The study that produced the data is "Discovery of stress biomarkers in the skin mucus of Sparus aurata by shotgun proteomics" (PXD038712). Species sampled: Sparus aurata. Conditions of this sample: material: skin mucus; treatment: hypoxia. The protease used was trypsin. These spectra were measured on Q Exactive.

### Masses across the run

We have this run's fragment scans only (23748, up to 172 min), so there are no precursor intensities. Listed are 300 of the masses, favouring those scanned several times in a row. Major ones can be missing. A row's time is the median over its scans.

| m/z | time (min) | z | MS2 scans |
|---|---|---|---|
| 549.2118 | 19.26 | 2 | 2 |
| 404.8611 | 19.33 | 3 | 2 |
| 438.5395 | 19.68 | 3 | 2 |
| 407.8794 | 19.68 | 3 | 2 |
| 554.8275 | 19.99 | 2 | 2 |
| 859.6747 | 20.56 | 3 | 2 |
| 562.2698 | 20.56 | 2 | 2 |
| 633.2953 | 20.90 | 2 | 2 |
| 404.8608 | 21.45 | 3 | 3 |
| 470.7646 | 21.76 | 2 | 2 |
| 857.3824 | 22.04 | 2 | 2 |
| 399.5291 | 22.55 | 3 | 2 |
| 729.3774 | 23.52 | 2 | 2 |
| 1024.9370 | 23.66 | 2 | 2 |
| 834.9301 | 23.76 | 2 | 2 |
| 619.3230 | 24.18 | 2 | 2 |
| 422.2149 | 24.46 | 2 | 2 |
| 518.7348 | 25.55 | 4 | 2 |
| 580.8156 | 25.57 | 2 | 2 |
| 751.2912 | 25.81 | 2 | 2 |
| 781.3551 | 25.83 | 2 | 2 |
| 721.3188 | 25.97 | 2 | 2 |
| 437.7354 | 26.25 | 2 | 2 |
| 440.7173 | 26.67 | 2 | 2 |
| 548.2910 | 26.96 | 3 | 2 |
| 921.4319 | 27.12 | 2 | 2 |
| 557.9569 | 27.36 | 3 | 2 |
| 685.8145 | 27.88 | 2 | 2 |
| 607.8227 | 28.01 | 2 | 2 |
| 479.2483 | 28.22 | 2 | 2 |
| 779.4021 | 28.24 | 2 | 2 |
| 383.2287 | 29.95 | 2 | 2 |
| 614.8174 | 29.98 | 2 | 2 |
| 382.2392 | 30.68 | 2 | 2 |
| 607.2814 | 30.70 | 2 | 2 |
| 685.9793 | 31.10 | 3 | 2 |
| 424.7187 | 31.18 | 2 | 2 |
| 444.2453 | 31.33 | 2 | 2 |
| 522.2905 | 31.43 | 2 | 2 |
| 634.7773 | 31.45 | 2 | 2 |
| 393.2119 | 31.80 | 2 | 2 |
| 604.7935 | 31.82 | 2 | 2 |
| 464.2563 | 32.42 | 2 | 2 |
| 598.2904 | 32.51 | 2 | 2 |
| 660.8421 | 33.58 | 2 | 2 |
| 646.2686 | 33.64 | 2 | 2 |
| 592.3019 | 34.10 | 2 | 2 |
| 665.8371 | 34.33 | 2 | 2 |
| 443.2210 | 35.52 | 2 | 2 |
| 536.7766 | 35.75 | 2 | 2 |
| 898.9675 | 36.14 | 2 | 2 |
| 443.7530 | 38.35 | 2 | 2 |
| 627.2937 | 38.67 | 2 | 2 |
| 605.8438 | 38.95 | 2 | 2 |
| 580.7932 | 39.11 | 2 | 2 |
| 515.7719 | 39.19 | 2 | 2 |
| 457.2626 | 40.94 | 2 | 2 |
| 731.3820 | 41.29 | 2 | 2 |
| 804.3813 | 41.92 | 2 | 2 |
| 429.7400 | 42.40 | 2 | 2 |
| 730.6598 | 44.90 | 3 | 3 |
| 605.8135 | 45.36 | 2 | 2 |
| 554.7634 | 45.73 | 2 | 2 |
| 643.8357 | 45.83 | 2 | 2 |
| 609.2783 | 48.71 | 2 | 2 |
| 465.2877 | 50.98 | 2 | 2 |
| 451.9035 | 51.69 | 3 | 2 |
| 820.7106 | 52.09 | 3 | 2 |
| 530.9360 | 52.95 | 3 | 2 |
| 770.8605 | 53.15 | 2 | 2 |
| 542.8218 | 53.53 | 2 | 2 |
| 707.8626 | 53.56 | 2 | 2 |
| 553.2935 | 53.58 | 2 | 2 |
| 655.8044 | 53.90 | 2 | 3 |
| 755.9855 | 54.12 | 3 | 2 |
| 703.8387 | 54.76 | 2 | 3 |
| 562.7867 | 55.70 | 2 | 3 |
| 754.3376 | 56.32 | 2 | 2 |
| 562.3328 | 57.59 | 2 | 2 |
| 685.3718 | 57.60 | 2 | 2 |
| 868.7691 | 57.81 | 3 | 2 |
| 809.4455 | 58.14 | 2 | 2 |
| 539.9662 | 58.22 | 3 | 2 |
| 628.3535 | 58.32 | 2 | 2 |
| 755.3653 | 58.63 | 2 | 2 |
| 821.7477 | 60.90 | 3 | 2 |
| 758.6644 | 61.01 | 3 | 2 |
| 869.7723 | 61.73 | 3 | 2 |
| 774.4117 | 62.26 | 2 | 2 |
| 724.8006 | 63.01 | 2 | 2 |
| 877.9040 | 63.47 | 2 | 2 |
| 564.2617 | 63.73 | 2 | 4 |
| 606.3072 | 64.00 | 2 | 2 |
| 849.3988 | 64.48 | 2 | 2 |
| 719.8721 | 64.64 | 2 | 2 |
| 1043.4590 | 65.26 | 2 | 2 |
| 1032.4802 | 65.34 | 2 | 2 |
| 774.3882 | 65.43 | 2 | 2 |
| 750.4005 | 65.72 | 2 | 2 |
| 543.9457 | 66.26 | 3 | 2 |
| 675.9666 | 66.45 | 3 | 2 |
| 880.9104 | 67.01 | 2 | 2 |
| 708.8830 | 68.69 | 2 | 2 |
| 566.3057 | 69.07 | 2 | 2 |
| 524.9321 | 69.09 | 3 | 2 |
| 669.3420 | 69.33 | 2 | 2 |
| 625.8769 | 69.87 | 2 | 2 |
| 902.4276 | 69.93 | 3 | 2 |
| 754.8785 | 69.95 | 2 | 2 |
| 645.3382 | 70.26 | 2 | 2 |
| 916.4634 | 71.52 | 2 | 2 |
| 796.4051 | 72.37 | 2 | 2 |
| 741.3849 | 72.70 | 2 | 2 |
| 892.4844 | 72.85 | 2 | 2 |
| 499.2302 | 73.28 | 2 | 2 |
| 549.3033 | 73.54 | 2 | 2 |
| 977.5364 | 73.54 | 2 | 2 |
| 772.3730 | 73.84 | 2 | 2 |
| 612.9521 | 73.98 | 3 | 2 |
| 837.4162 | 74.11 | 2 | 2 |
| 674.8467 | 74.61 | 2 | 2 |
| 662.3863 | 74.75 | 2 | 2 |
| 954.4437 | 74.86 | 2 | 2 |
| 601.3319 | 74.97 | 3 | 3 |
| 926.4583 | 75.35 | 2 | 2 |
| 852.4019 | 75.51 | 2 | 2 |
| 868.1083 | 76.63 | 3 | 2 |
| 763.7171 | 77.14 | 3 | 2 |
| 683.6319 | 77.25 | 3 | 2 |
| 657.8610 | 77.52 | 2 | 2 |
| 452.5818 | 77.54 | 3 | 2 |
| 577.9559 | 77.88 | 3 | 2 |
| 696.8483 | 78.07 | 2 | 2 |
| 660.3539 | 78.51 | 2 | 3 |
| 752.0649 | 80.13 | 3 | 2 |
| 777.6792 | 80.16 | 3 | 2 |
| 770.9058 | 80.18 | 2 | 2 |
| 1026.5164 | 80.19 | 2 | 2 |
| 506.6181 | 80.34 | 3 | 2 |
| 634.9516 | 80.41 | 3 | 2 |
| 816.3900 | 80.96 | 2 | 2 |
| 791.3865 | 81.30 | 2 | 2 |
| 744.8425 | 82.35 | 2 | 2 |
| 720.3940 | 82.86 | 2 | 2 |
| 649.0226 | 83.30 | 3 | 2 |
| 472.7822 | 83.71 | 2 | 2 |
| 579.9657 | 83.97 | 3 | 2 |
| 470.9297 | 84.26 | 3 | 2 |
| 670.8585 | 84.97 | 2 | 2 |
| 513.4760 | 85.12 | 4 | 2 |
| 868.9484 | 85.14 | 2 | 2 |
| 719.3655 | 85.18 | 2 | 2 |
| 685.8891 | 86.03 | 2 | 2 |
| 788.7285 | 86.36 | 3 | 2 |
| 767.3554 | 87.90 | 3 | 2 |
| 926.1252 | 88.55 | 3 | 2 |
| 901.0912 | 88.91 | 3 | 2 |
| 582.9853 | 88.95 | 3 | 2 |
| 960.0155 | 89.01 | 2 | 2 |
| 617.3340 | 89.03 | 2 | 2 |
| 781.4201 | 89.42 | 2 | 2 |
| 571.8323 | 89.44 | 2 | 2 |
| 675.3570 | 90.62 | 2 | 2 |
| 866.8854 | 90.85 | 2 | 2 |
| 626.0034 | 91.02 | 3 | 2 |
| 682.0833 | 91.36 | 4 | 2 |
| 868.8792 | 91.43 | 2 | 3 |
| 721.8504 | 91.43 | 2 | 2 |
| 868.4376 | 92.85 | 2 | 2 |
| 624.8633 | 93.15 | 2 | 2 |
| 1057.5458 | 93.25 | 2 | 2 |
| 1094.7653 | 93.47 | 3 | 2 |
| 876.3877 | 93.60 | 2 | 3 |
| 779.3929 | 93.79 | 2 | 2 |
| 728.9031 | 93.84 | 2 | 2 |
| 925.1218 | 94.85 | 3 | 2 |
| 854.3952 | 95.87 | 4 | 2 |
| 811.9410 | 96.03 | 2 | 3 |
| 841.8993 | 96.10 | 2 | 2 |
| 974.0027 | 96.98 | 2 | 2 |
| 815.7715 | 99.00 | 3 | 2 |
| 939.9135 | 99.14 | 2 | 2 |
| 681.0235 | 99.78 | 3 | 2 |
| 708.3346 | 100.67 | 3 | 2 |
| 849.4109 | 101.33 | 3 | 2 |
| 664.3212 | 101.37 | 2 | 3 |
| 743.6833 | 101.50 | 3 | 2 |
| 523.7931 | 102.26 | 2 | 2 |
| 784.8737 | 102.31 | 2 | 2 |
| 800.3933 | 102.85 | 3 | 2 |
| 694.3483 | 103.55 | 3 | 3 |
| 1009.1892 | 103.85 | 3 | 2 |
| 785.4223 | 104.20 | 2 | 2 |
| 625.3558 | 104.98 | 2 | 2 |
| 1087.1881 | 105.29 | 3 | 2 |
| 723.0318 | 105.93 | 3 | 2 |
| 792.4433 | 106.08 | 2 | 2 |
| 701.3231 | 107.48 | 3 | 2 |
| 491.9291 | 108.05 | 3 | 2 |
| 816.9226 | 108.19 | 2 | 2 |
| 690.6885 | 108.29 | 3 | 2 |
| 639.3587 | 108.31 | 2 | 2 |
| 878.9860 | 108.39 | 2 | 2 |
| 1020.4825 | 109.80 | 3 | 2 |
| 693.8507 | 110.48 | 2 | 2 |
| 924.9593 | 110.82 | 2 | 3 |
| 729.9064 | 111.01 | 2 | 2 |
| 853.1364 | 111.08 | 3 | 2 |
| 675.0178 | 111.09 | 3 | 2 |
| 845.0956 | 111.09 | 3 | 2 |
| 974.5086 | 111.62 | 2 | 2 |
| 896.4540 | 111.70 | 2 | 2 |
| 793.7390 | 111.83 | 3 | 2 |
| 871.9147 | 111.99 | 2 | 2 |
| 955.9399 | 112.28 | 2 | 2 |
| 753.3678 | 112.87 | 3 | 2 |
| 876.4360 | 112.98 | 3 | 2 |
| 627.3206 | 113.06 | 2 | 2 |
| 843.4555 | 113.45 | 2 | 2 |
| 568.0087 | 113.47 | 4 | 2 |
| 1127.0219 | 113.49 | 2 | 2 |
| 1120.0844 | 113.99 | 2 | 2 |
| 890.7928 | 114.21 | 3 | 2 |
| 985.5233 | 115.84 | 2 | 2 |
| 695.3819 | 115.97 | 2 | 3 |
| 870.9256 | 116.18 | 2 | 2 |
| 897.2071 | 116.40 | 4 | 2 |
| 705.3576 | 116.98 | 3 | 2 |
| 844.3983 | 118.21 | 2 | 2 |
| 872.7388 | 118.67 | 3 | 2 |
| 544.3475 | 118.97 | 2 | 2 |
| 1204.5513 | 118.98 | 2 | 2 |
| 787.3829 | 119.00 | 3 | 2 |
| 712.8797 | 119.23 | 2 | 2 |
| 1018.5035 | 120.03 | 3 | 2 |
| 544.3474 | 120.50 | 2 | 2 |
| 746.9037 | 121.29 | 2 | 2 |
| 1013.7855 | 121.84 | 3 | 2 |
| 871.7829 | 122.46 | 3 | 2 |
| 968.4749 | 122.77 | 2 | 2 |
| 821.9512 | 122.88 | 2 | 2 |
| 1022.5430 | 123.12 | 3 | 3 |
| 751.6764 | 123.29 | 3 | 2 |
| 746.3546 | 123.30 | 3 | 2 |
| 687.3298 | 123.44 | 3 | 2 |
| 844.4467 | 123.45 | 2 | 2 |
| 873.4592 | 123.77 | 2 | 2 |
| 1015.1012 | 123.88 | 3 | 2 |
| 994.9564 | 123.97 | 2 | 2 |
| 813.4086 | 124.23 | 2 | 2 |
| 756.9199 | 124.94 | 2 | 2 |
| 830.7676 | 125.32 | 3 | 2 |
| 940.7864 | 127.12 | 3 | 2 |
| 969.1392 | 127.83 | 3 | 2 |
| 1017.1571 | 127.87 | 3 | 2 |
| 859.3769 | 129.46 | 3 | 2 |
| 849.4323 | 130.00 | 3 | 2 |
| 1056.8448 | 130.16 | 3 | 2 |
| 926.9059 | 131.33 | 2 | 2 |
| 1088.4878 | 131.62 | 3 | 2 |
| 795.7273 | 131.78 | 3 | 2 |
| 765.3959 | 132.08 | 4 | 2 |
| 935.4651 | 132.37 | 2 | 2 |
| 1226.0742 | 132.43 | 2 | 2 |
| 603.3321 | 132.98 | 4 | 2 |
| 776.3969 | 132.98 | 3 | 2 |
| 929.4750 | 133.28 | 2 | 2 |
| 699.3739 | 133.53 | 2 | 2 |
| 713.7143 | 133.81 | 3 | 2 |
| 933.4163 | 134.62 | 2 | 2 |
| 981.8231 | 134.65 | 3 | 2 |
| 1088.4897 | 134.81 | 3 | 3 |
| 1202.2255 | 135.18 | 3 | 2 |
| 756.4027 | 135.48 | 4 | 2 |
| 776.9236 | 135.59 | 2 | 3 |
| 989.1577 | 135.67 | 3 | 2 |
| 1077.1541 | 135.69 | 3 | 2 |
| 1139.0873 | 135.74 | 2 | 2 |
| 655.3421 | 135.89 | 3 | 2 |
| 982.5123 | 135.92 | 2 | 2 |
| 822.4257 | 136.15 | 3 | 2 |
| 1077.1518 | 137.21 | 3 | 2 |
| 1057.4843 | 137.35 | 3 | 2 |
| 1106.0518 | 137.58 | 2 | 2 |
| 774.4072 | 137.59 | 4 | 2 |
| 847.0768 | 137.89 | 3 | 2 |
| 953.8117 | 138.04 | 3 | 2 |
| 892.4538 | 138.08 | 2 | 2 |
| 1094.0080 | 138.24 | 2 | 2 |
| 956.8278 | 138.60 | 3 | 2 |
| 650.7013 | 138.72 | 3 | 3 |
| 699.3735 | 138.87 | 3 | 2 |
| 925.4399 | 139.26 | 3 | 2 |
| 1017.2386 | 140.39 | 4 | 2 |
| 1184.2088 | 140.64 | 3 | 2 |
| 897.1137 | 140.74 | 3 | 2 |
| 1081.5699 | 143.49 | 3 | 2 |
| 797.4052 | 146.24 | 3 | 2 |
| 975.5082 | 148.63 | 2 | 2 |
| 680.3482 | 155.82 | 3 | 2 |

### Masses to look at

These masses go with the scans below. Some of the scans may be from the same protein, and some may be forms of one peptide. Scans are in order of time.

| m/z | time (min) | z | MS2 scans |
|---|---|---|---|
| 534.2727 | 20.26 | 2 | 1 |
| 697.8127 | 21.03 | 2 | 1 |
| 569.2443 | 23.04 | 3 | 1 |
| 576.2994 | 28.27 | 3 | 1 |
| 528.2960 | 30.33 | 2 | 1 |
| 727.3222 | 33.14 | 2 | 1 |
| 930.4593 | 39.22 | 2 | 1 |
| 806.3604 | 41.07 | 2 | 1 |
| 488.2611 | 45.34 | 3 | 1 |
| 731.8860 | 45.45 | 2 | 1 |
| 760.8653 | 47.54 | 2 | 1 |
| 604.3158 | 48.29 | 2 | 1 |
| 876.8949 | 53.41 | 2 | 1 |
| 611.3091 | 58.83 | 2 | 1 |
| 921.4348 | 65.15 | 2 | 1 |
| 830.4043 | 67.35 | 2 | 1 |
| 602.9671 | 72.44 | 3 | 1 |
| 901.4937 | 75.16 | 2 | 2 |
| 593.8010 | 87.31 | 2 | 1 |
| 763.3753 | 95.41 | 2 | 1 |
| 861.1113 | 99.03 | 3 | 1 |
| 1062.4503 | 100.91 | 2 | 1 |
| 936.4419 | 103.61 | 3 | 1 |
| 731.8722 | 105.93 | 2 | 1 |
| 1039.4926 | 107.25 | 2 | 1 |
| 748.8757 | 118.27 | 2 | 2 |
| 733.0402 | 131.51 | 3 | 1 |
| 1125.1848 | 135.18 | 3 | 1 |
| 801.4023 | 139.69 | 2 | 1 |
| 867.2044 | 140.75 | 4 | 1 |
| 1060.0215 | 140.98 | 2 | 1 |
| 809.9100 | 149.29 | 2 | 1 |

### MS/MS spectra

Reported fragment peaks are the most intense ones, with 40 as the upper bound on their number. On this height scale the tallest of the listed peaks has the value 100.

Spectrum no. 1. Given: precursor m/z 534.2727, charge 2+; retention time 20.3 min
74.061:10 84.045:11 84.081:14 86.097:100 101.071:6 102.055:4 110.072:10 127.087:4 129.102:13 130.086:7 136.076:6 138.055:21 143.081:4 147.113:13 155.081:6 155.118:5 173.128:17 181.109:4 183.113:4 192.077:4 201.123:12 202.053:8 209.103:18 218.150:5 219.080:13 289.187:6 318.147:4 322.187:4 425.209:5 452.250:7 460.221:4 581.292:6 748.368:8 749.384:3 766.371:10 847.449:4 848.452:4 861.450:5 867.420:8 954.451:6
Sequences that fit:
1. ISTGQEYAAK	high
Protein: calcium/calmodulin-dependent protein kinase (camk2d1, A0A671Y6M3)
Explained peaks:
- 147.113: y1
- 218.150: y2
- 289.187: y3
- 452.250: y4
- 581.292: y5
- 766.371: y7
- 867.420: y8
- 954.451: y9
- 201.123: b2
- 129.102: y1-H2O
- 130.086: y1-NH3
- 748.368: y7-H2O
- 425.209: y8-H2O++
- 183.113: b2-H2O
- 173.128: a2
- 143.081: AA internal
- 74.061: imm T
- 84.045: imm E-H2O
- 84.081: imm K-NH3
- 86.097: imm L/I
- 101.071: imm Q
- 102.055: imm E
- 136.076: imm Y

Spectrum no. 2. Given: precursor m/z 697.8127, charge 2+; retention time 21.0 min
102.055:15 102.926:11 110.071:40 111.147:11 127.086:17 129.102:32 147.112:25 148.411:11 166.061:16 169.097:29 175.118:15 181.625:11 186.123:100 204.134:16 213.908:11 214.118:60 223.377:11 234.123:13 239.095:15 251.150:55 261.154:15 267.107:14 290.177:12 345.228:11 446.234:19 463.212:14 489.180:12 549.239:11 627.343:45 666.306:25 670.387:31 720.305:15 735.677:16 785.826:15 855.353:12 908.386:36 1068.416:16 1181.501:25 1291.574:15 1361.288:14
Sequences that fit:
1. NVLC(+57.02)STC(+57.02)NGQGGK	high
Protein: DnaJ homolog subfamily A member 2 (DNAJA2, A0A671TQJ4)
Explained peaks:
- 147.112: y1
- 204.134: y2
- 261.154: y3
- 446.234: y5
- 720.305: y7
- 908.386: y9
- 1068.416: y10
- 1181.501: y11
- 214.118: b2
- 129.102: y1-H2O
- 186.123: a2

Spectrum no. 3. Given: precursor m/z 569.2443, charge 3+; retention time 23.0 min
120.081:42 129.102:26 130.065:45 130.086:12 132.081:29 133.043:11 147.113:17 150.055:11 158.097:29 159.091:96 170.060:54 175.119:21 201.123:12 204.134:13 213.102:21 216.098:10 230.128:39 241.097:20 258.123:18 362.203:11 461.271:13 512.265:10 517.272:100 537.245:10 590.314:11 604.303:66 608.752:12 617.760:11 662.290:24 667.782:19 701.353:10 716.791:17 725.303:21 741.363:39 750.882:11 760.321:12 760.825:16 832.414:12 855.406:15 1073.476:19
Sequences that fit:
1. WANTC(+57.02)SMNHSPASSR	high
Protein: a variant or close relative of Cysteine rich secretory protein 3 (CRISP3, A0A671VSM2)
Explained peaks:
- 175.119: y1
- 517.272: y5
- 604.303: y6
- 741.363: y7
- 855.406: y8
- 1073.476: y10
- 537.245: y10++
- 667.782: y12++
- 760.321: y14++
- 258.123: b2
- 230.128: a2
- 216.098: NT internal
- 133.043: imm C(cam)
- 159.091: imm W
- 760.825: y14++ M+1

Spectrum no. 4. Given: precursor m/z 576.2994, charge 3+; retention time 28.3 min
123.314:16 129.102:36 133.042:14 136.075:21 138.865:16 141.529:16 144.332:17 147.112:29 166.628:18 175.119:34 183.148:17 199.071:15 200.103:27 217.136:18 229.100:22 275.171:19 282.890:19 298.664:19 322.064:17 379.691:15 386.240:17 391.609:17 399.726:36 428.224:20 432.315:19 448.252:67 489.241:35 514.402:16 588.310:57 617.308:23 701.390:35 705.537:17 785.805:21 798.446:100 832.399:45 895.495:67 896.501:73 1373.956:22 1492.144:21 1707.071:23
Sequences that fit:
1. KGTVAC(+57.02)SQPPLVENAR	high
Protein: Versican core protein (A0A671YAQ8)
Explained peaks:
- 175.119: y1
- 489.241: y4
- 588.310: y5
- 701.390: y6
- 798.446: y7
- 399.726: y7++
- 895.495: y8
- 448.252: y8++
- 386.240: b4
- 617.308: b6
- 832.399: b8
- 133.042: imm C(cam)
- 896.501: y8 M+1

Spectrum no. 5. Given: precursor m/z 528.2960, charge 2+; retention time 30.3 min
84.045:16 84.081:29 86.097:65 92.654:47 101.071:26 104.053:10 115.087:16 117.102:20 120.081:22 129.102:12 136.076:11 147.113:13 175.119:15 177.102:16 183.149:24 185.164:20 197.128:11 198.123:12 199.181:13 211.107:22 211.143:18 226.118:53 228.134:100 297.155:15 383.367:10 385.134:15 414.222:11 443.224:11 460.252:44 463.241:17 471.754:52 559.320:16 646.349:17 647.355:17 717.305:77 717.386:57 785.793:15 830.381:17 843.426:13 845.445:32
Sequences that fit:
1. LPQASVPTSR	high
Protein: VPS37B subunit of ESCRT-I b (VPS37B, A0A671W6T6)
Explained peaks:
- 175.119: y1
- 460.252: y4
- 559.320: y5
- 646.349: y6
- 717.386: y7
- 845.445: y8
- 471.754: y9++
- 211.143: b2
- 443.224: y4-NH3
- 414.222: y8-H2O++
- 463.241: y9-NH3++
- 183.149: a2
- 297.155: PQA internal
- 84.045: imm Q-NH3
- 86.097: imm L/I
- 101.071: imm Q

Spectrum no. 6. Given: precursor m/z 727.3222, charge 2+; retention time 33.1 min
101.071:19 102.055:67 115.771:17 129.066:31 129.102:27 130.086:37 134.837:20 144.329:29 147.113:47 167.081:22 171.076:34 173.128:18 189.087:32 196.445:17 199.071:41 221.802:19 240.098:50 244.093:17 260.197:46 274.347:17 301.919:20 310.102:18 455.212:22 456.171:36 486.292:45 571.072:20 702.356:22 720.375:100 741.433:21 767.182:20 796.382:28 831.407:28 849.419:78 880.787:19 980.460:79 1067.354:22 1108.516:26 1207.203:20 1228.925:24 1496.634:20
Sequences that fit:
1. ESEQMETETELK	high
Protein: 2',3'-cyclic-nucleotide 3'-phosphodiesterase (cnp, A0A671XM69)
Explained peaks:
- 147.113: y1
- 260.197: y2
- 720.375: y6
- 849.419: y7
- 980.460: y8
- 1108.516: y9
- 129.102: y1-H2O
- 130.086: y1-NH3
- 831.407: y7-H2O
- 199.071: b2-H2O
- 456.171: b4-H2O
- 102.055: a1
- 189.087: a2
- 101.071: imm Q

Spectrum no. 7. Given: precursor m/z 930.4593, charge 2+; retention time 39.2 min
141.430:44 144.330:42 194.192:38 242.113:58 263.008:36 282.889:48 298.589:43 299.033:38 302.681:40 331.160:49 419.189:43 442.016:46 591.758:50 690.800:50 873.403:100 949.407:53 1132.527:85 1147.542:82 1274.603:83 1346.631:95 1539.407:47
Sequences that fit:
1. STAAALAQTATPETQENR	low
Protein: Ferrochelatase (FECH, A0A671UZC8), if the peptide is right
Explained peaks:
- 873.403: y7
- 1274.603: y11
- 331.160: b4
- 242.113: b3-H2O

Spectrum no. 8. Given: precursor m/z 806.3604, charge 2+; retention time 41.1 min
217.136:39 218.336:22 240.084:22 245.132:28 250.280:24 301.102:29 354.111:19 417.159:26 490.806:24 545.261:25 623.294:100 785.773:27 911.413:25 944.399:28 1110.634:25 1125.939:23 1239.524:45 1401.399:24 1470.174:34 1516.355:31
Sequences that fit:
1. MLQPC(+57.02)GPPADKPDDA	fairly high
Protein: Splicing factor 3B subunit 5 (SF3B5, A0A671YRH0)
Explained peaks:
- 417.159: y4
- 545.261: y5
- 1239.524: y12
- 245.132: b2
- 217.136: a2

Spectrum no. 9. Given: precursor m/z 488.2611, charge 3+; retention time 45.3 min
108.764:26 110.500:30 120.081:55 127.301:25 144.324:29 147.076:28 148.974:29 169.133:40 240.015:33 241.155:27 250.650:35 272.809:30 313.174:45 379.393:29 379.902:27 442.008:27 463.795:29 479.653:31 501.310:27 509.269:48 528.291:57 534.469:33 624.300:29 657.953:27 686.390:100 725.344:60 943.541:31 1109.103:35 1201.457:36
Sequences that fit:
1. TGNRVPITDAFGSK	fairly high
Protein: Envoplakin a (evpla, A0A671YGU6)
Explained peaks:
- 509.269: y5
- 624.300: y6
- 725.344: y7
- 528.291: b5
- 313.174: b6++
- 120.081: imm F

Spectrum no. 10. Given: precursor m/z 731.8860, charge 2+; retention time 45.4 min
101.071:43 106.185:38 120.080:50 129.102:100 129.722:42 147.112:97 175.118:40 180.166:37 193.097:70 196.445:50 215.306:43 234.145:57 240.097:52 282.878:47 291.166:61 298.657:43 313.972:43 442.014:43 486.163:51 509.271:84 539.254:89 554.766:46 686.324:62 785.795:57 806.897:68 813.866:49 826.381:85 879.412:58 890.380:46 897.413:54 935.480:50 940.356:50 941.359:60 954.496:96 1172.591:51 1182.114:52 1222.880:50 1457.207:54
Sequences that fit:
1. TGNRVPITDAFGSK	fairly high
Protein: Envoplakin a (evpla, A0A671YGU6)
Explained peaks:
- 147.112: y1
- 234.145: y2
- 291.166: y3
- 509.271: y5
- 935.480: y9
- 954.496: b9
- 1172.591: b11
- 129.102: y1-H2O
- 120.080: imm F

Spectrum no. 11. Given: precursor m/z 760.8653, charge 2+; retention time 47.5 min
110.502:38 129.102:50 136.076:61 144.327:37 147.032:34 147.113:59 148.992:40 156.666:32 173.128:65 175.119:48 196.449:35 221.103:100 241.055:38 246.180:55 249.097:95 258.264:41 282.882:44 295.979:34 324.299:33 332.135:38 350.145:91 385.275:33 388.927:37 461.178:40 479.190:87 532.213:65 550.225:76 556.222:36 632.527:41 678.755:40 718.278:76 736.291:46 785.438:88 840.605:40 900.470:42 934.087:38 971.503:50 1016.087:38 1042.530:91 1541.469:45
Sequences that fit: no confident match

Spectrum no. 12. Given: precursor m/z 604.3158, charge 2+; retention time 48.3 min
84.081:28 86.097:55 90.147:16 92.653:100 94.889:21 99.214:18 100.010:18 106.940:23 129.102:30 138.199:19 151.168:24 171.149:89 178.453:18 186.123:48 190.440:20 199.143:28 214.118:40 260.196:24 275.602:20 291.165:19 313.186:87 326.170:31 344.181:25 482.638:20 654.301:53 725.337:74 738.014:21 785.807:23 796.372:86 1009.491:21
Sequences that fit:
1. VVNVAAGVC(+57.02)YR	high
Protein: B30.2/SPRY domain-containing protein (LOC115570627, A0A671Y2X0)
Explained peaks:
- 654.301: y5
- 725.337: y6
- 796.372: y7
- 1009.491: y9
- 199.143: b2
- 313.186: b3
- 171.149: a2

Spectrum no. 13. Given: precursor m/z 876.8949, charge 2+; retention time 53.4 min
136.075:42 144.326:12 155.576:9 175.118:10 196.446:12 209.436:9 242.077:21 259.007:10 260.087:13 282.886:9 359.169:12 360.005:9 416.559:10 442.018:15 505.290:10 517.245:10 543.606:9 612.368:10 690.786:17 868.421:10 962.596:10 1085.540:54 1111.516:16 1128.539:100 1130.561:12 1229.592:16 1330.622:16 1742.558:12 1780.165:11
Sequences that fit:
1. DSGYTTPYNSTR(+0.98)YAR	fairly high
Protein: Envoplakin a (evpla, A0A671YGU6)
Explained peaks:
- 175.118: y1
- 868.421: y7
- 1128.539: y9
- 1229.592: y10
- 1330.622: y11
- 260.087: b3
- 1111.516: y9-NH3
- 242.077: b3-H2O
- 136.075: imm Y

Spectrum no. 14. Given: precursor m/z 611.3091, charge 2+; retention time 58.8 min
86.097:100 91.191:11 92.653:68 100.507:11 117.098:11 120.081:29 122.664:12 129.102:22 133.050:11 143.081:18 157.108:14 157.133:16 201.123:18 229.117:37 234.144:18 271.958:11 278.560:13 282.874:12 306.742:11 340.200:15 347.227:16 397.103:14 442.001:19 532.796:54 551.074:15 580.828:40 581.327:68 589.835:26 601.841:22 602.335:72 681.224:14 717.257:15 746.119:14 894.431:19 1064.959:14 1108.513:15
Sequences that fit:
1. IDVDNNGFISK	high
Protein: Lymphocyte cytosolic protein 1 (L-plastin) (LCP1, A0A671TQQ4)
Explained peaks:
- 234.144: y2
- 347.227: y3
- 894.431: y8
- 1108.513: y10
- 229.117: b2
- 129.102: y1-H2O
- 201.123: a2
- 86.097: imm L/I
- 120.081: imm F

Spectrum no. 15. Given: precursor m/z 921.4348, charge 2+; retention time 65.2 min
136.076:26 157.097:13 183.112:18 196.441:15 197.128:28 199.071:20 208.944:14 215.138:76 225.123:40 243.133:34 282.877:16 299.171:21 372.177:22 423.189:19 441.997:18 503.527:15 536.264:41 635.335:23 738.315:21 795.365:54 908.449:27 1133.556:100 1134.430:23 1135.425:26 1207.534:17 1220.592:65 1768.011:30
Sequences that fit:
1. EIESYSPQLC(+57.02)VSSAGSK	high
Protein: Envoplakin a (evpla, A0A671YGU6)
Explained peaks:
- 536.264: y6
- 635.335: y7
- 795.365: y8
- 908.449: y9
- 1133.556: y11
- 1220.592: y12
- 243.133: b2
- 372.177: b3
- 1207.534: b10
- 225.123: b2-H2O
- 215.138: a2
- 136.076: imm Y

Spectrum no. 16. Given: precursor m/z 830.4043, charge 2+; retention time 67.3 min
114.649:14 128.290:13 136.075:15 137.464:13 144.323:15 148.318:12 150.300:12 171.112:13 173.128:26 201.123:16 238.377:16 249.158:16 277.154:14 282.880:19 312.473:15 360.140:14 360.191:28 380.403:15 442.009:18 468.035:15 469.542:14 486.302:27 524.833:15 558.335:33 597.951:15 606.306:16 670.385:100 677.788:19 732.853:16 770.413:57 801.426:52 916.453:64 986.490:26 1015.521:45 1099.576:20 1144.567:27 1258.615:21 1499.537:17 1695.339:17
Sequences that fit:
1. SISNNEVDMPSPITR	high
Protein: Receptor-interacting serine/threonine-protein kinase 3-like (LOC115586810, A0A671YB67)
Explained peaks:
- 486.302: y4
- 670.385: y6
- 801.426: y7
- 916.453: y8
- 1015.521: y9
- 1144.567: y10
- 1258.615: y11
- 201.123: b2
- 173.128: a2
Likely co-fragmented peptide: LYTLALTDPDAPSRK [z=2] - b2 277.154, y5 558.335, y7 770.413, y9 986.490, y10 1099.576

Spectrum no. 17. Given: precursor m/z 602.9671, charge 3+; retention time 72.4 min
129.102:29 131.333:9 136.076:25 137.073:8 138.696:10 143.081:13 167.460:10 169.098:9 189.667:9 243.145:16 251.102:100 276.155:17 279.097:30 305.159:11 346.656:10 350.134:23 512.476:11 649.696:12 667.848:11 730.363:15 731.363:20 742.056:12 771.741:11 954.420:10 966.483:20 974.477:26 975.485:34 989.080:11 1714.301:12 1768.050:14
Sequences that fit:
1. DYAAAVNKPFPEIDEK	fairly high
Protein: Cytosolic phospholipase A2 gamma-like (LOC115595921, A0A671V3Z8)
Explained peaks:
- 276.155: y2
- 730.363: y6
- 974.477: y8
- 279.097: b2
- 350.134: b3
- 129.102: y1-H2O
- 251.102: a2
- 143.081: AA internal
- 243.145: NK internal
- 136.076: imm Y

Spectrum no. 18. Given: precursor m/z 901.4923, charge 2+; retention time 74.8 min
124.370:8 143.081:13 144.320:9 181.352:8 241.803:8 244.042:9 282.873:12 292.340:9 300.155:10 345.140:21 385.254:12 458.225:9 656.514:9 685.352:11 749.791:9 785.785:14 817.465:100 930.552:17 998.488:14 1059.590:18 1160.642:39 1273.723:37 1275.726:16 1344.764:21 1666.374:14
Sequences that fit:
1. AASDIALTELPPTHPIR	high
Protein: 14-3-3 protein epsilon (LOC115593449, A0A671W001)
Explained peaks:
- 385.254: y3
- 817.465: y7
- 930.552: y8
- 1059.590: y9
- 1160.642: y10
- 1273.723: y11
- 1344.764: y12
- 143.081: b2
- 345.140: b4
- 458.225: b5
- 300.155: DIA internal

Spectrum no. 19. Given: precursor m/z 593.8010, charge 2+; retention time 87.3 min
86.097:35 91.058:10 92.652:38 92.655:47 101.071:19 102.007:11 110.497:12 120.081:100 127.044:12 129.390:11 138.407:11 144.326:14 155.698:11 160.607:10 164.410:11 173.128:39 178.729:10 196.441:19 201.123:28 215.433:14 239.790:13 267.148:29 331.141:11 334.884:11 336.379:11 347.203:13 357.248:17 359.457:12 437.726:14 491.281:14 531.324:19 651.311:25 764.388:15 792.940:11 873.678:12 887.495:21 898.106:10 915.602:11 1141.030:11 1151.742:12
Sequences that fit:
1. FFQLC(+57.02)GLSSK	fairly high
Protein: Parvalbumin (pvalb9, A0A671W391)
Explained peaks:
- 491.281: y5
- 651.311: y6
- 764.388: y7
- 437.726: y8-H2O++
- 267.148: a2
- 331.141: LC(+57.02)G internal
- 86.097: imm L/I
- 101.071: imm Q
- 120.081: imm F

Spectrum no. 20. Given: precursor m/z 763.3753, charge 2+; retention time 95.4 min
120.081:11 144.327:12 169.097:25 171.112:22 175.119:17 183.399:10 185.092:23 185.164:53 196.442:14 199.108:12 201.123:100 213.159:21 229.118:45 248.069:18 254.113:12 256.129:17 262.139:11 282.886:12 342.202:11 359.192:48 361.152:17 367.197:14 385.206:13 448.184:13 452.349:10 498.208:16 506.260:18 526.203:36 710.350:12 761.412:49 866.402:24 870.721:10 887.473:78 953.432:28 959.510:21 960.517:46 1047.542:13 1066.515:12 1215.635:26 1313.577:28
Sequences that fit:
1. VLSC(+57.02)LSSC(+57.02)IFPDK	high
Protein: GDP-L-fucose synthase (GFUS, A0A671VRG1)
Explained peaks:
- 262.139: y2
- 359.192: y3
- 506.260: y4
- 866.402: y7
- 953.432: y8
- 1066.515: y9
- 1313.577: y11
- 213.159: b2
- 185.164: a2
- 361.152: LSC(+57.02) internal
- 448.184: SC(+57.02)LS internal
- 120.081: imm F

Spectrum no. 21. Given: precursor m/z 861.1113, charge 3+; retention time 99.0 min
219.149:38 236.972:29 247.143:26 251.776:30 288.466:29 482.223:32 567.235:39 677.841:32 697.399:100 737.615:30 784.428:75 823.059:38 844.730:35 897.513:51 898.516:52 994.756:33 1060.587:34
Sequences that fit:
1. LLQTAQNPGPAEDSVYLSPGSPLAR	low
Protein: Embryonal Fyn-associated substrate (efs, A0A671UR42), if the peptide is right
Explained peaks:
- 697.399: y7
- 784.428: y8
- 897.513: y9
- 1060.587: y10
- 898.516: y9 M+1

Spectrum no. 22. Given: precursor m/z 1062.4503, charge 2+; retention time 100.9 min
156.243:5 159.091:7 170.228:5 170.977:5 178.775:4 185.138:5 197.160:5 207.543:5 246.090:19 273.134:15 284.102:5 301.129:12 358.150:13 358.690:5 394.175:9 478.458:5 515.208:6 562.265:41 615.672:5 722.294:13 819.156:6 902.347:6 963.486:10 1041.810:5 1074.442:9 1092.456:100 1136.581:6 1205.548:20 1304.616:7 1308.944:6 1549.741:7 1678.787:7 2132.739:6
Sequences that fit:
1. NWGC(+57.02)SNTVIPSWC(+57.02)PASC(+57.02)K	fairly high
Protein: Cysteine rich secretory protein 3 (CRISP3, A0A671VSM2)
Explained peaks:
- 394.175: y3
- 562.265: y5
- 722.294: y6
- 1092.456: y9
- 1205.548: y10
- 1304.616: y11
- 301.129: b2
- 358.150: b3
- 1074.442: y9-H2O
- 284.102: b2-NH3
- 902.347: b8-NH3
- 273.134: a2
- 515.208: WC(+57.02)PA internal
- 159.091: imm W

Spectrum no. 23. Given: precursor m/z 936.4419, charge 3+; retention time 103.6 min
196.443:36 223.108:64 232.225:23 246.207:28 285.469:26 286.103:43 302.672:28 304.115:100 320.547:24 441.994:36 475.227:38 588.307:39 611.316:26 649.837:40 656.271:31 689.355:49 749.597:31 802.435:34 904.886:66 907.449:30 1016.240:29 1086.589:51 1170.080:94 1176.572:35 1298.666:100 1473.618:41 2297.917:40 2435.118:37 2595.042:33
Sequences that fit: no peptide assigned

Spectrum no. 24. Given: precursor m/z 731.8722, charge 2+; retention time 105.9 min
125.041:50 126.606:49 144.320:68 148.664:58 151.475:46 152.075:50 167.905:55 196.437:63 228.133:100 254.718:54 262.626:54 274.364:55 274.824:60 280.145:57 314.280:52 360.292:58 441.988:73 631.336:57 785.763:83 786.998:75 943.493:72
Sequences that fit: unassigned

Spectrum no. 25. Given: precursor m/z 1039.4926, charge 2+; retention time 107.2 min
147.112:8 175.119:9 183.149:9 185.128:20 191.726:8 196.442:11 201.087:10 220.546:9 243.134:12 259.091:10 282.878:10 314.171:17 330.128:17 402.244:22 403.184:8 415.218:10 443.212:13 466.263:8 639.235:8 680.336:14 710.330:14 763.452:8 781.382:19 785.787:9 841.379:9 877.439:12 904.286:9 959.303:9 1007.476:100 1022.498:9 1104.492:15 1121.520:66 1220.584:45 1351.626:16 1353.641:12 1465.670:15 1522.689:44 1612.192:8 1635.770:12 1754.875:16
Sequences that fit:
1. IAEELGNMVNPETYDNIR	high
Protein: Receptor-interacting serine/threonine-protein kinase 3-like (LOC115586810, A0A671YB67)
Explained peaks:
- 175.119: y1
- 402.244: y3
- 680.336: y5
- 781.382: y6
- 1007.476: y8
- 1121.520: y9
- 1220.584: y10
- 1351.626: y11
- 1465.670: y12
- 1522.689: y13
- 1635.770: y14
- 185.128: b2
- 314.171: b3
- 443.212: b4
- 1104.492: y9-NH3
- 710.330: b7-NH3
- 841.379: b8-NH3
- 415.218: a4
- 201.087: AE internal
- 243.134: EL internal
- 259.091: EE internal
- 330.128: AEE internal

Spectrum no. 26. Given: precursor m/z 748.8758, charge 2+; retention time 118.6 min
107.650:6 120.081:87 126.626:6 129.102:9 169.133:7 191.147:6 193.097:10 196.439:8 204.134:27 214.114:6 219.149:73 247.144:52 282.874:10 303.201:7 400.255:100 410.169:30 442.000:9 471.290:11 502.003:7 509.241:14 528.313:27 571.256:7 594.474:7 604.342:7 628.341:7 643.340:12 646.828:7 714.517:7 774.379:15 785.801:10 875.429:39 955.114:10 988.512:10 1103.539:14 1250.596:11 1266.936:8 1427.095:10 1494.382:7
Sequences that fit:
1. VFFDITMDGAPVGK	medium
Explained peaks:
- 204.134: y2
- 303.201: y3
- 400.255: y4
- 471.290: y5
- 528.313: y6
- 643.340: y7
- 774.379: y8
- 875.429: y9
- 988.512: y10
- 1103.539: y11
- 1250.596: y12
- 247.144: b2
- 509.241: b4
- 129.102: y1-H2O
- 219.149: a2
- 410.169: FFD internal
- 120.081: imm F

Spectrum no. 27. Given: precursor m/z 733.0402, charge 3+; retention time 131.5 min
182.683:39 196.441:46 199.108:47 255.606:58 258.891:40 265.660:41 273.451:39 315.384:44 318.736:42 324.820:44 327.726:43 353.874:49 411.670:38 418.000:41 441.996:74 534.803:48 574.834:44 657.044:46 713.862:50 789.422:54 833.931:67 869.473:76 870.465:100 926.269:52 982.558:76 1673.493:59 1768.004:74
Sequences that fit: no peptide assigned

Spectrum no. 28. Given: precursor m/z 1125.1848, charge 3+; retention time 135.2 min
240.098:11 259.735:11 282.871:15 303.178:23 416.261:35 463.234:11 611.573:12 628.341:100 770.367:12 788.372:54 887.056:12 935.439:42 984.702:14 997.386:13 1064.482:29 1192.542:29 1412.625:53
Sequences that fit:
1. LSQDLETTEQLC(+57.02)SSLQQGYQEFC(+57.02)PDIQR	fairly high
Protein: Envoplakin a (evpla, A0A671YGU6)
Explained peaks:
- 303.178: y2
- 416.261: y3
- 628.341: y5
- 788.372: y6
- 935.439: y7
- 1064.482: y8
- 1192.542: y9
- 1412.625: y11

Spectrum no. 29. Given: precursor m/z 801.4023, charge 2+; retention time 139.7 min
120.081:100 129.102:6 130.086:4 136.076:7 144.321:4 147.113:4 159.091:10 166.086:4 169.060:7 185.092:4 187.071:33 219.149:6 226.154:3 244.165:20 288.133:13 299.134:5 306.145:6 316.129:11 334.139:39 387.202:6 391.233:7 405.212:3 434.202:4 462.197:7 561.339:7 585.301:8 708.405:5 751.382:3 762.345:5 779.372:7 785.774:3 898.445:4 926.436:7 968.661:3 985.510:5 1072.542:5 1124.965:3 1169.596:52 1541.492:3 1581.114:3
Sequences that fit:
1. EGFVPSNYFGLFPK	high
Protein: Protein phosphatase 1, regulatory subunit 13 like (ppp1r13l, A0A671XLK4)
Explained peaks:
- 147.113: y1
- 244.165: y2
- 391.233: y3
- 561.339: y5
- 708.405: y6
- 985.510: y8
- 1072.542: y9
- 1169.596: y10
- 585.301: y10++
- 187.071: b2
- 334.139: b3
- 129.102: y1-H2O
- 130.086: y1-NH3
- 226.154: y2-H2O
- 169.060: b2-H2O
- 316.129: b3-H2O
- 306.145: a3
- 185.092: PS internal
- 299.134: PSN internal
- 462.197: PSNY internal
- 120.081: imm F
- 136.076: imm Y

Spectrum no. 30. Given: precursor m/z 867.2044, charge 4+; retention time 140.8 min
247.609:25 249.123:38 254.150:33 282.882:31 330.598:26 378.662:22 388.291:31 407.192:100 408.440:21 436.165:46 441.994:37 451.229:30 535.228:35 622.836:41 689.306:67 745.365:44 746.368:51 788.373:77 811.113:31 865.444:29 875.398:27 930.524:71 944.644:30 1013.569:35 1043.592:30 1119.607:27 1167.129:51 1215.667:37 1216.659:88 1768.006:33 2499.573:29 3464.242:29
Sequences that fit:
1. TFPGVC(+57.02)FQVPPPDPEAIDKVDLLGGELADIKK	low
Protein: Envoplakin a (evpla, A0A671YGU6), if the peptide is right
Explained peaks:
- 388.291: y3
- 930.524: y9
- 1167.129: y22++
- 1215.667: y23++
- 249.123: b2

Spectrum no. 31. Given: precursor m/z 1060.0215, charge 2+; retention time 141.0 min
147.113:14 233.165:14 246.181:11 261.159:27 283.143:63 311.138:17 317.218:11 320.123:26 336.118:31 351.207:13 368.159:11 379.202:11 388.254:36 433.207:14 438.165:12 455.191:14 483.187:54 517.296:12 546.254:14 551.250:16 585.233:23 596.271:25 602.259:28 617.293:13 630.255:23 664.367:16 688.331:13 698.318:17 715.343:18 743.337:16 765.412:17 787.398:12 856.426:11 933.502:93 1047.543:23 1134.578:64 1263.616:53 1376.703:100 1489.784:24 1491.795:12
Sequences that fit:
1. FYGDFILESNPATFEAAVK	high
Protein: B30.2/SPRY domain-containing protein (LOC115570627, A0A671Y2X0)
Explained peaks:
- 147.113: y1
- 246.181: y2
- 317.218: y3
- 388.254: y4
- 517.296: y5
- 664.367: y6
- 765.412: y7
- 933.502: y9
- 1047.543: y10
- 1134.578: y11
- 1263.616: y12
- 1376.703: y13
- 1489.784: y14
- 311.138: b2
- 368.159: b3
- 483.187: b4
- 630.255: b5
- 743.337: b6
- 856.426: b7
- 283.143: a2
- 455.191: a4
- 602.259: a5
- 715.343: a6
- 233.165: FI-CO internal
- 261.159: FI internal
- 320.123: GDF internal
- 336.118: YGD internal
- 433.207: GDFI internal
- 546.254: PATFE internal
- 617.293: PATFEA internal

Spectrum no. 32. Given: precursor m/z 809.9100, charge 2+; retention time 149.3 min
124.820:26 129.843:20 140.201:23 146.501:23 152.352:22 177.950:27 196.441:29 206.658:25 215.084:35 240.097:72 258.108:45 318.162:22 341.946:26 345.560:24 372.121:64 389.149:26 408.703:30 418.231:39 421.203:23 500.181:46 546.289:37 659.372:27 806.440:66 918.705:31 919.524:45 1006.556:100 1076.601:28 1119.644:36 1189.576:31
Sequences that fit:
1. (-17.03)-QMEQISLFLQAAEK	high
Protein: Transgelin (TAGLN, A0A671X4V3)
Explained peaks:
- 418.231: y4
- 546.289: y5
- 659.372: y6
- 806.440: y7
- 919.524: y8
- 1006.556: y9
- 1119.644: y10
- 372.121: b3
- 500.181: b4
- 215.084: a2
- 240.097: EQ-H2O internal
- 258.108: EQ internal
- 389.149: MEQ internal

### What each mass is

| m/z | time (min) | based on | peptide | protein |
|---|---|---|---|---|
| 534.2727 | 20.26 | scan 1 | ISTGQEYAAK | camk2d1 |
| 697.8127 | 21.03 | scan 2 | NVLC(+57.02)STC(+57.02)NGQGGK | DNAJA2 |
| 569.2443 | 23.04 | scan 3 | WANTC(+57.02)SMNHSPASSR | a variant or close relative of CRISP3 |
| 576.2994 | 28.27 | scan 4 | KGTVAC(+57.02)SQPPLVENAR | Versican core protein (A0A671YAQ8) |
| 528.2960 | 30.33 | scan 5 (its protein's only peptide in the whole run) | LPQASVPTSR | VPS37B (rests on one peptide) |
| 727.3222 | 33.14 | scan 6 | ESEQMETETELK | cnp |
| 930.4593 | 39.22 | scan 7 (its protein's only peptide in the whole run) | STAAALAQTATPETQENR (uncertain) | FECH, if the peptide is right (rests on one peptide) |
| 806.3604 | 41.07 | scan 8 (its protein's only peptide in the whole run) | MLQPC(+57.02)GPPADKPDDA | SF3B5 (rests on one peptide) |
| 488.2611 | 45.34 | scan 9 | TGNRVPITDAFGSK | evpla |
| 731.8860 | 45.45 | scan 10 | TGNRVPITDAFGSK | evpla |
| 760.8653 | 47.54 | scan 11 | unassigned | - |
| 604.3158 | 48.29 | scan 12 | VVNVAAGVC(+57.02)YR | B30.2/SPRY domain-containing protein (A0A671Y2X0) |
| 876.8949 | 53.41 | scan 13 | DSGYTTPYNSTR(+0.98)YAR | evpla |
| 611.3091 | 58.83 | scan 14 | IDVDNNGFISK | LCP1 |
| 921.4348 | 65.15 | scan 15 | EIESYSPQLC(+57.02)VSSAGSK | evpla |
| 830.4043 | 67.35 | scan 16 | SISNNEVDMPSPITR | Receptor-interacting serine/threonine-protein kinase 3-like (A0A671YB67) |
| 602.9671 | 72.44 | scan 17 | DYAAAVNKPFPEIDEK | Cytosolic phospholipase A2 gamma-like (A0A671V3Z8) |
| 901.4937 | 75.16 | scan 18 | AASDIALTELPPTHPIR | 14-3-3 protein epsilon (A0A671W001) |
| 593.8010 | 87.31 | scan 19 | FFQLC(+57.02)GLSSK | pvalb9 |
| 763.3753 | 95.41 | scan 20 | VLSC(+57.02)LSSC(+57.02)IFPDK | GFUS |
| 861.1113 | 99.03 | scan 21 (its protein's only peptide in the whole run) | LLQTAQNPGPAEDSVYLSPGSPLAR (uncertain) | efs, if the peptide is right (rests on one peptide) |
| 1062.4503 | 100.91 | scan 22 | NWGC(+57.02)SNTVIPSWC(+57.02)PASC(+57.02)K | CRISP3 |
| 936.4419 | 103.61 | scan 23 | unassigned | - |
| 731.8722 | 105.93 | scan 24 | unassigned | - |
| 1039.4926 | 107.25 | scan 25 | IAEELGNMVNPETYDNIR | Receptor-interacting serine/threonine-protein kinase 3-like (A0A671YB67) |
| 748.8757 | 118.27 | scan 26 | VFFDITMDGAPVGK (uncertain) | - |
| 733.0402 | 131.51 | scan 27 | unassigned | - |
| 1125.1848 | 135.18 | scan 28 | LSQDLETTEQLC(+57.02)SSLQQGYQEFC(+57.02)PDIQR | evpla |
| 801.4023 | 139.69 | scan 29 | EGFVPSNYFGLFPK | ppp1r13l |
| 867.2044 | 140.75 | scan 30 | TFPGVC(+57.02)FQVPPPDPEAIDKVDLLGGELADIKK (uncertain) | evpla, if the peptide is right |
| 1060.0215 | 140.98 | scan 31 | FYGDFILESNPATFEAAVK | B30.2/SPRY domain-containing protein (A0A671Y2X0) |
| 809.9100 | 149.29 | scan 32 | (-17.03)-QMEQISLFLQAAEK | TAGLN |

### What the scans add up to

- Scans 3 and 22: 2 peptides of Cysteine rich secretory protein 3 (CRISP3, A0A671VSM2) or of its close relatives.
- Scans 9, 10, 13, 15 and 28: 4 peptides of Envoplakin a (evpla, A0A671YGU6). These scans cover residues 172-188, 668-695, 1908-1921 and 1976-1990 of its 1991 residues. Scan 30 may belong here too.
- Scans 12 and 31: 2 peptides of B30.2/SPRY domain-containing protein (LOC115570627, A0A671Y2X0). These scans cover residues 208-226 and 579-589 of its 702 residues.
- Scans 16 and 25: 2 peptides of Receptor-interacting serine/threonine-protein kinase 3-like (LOC115586810, A0A671YB67). These scans cover residues 419-433 and 483-500 of its 545 residues.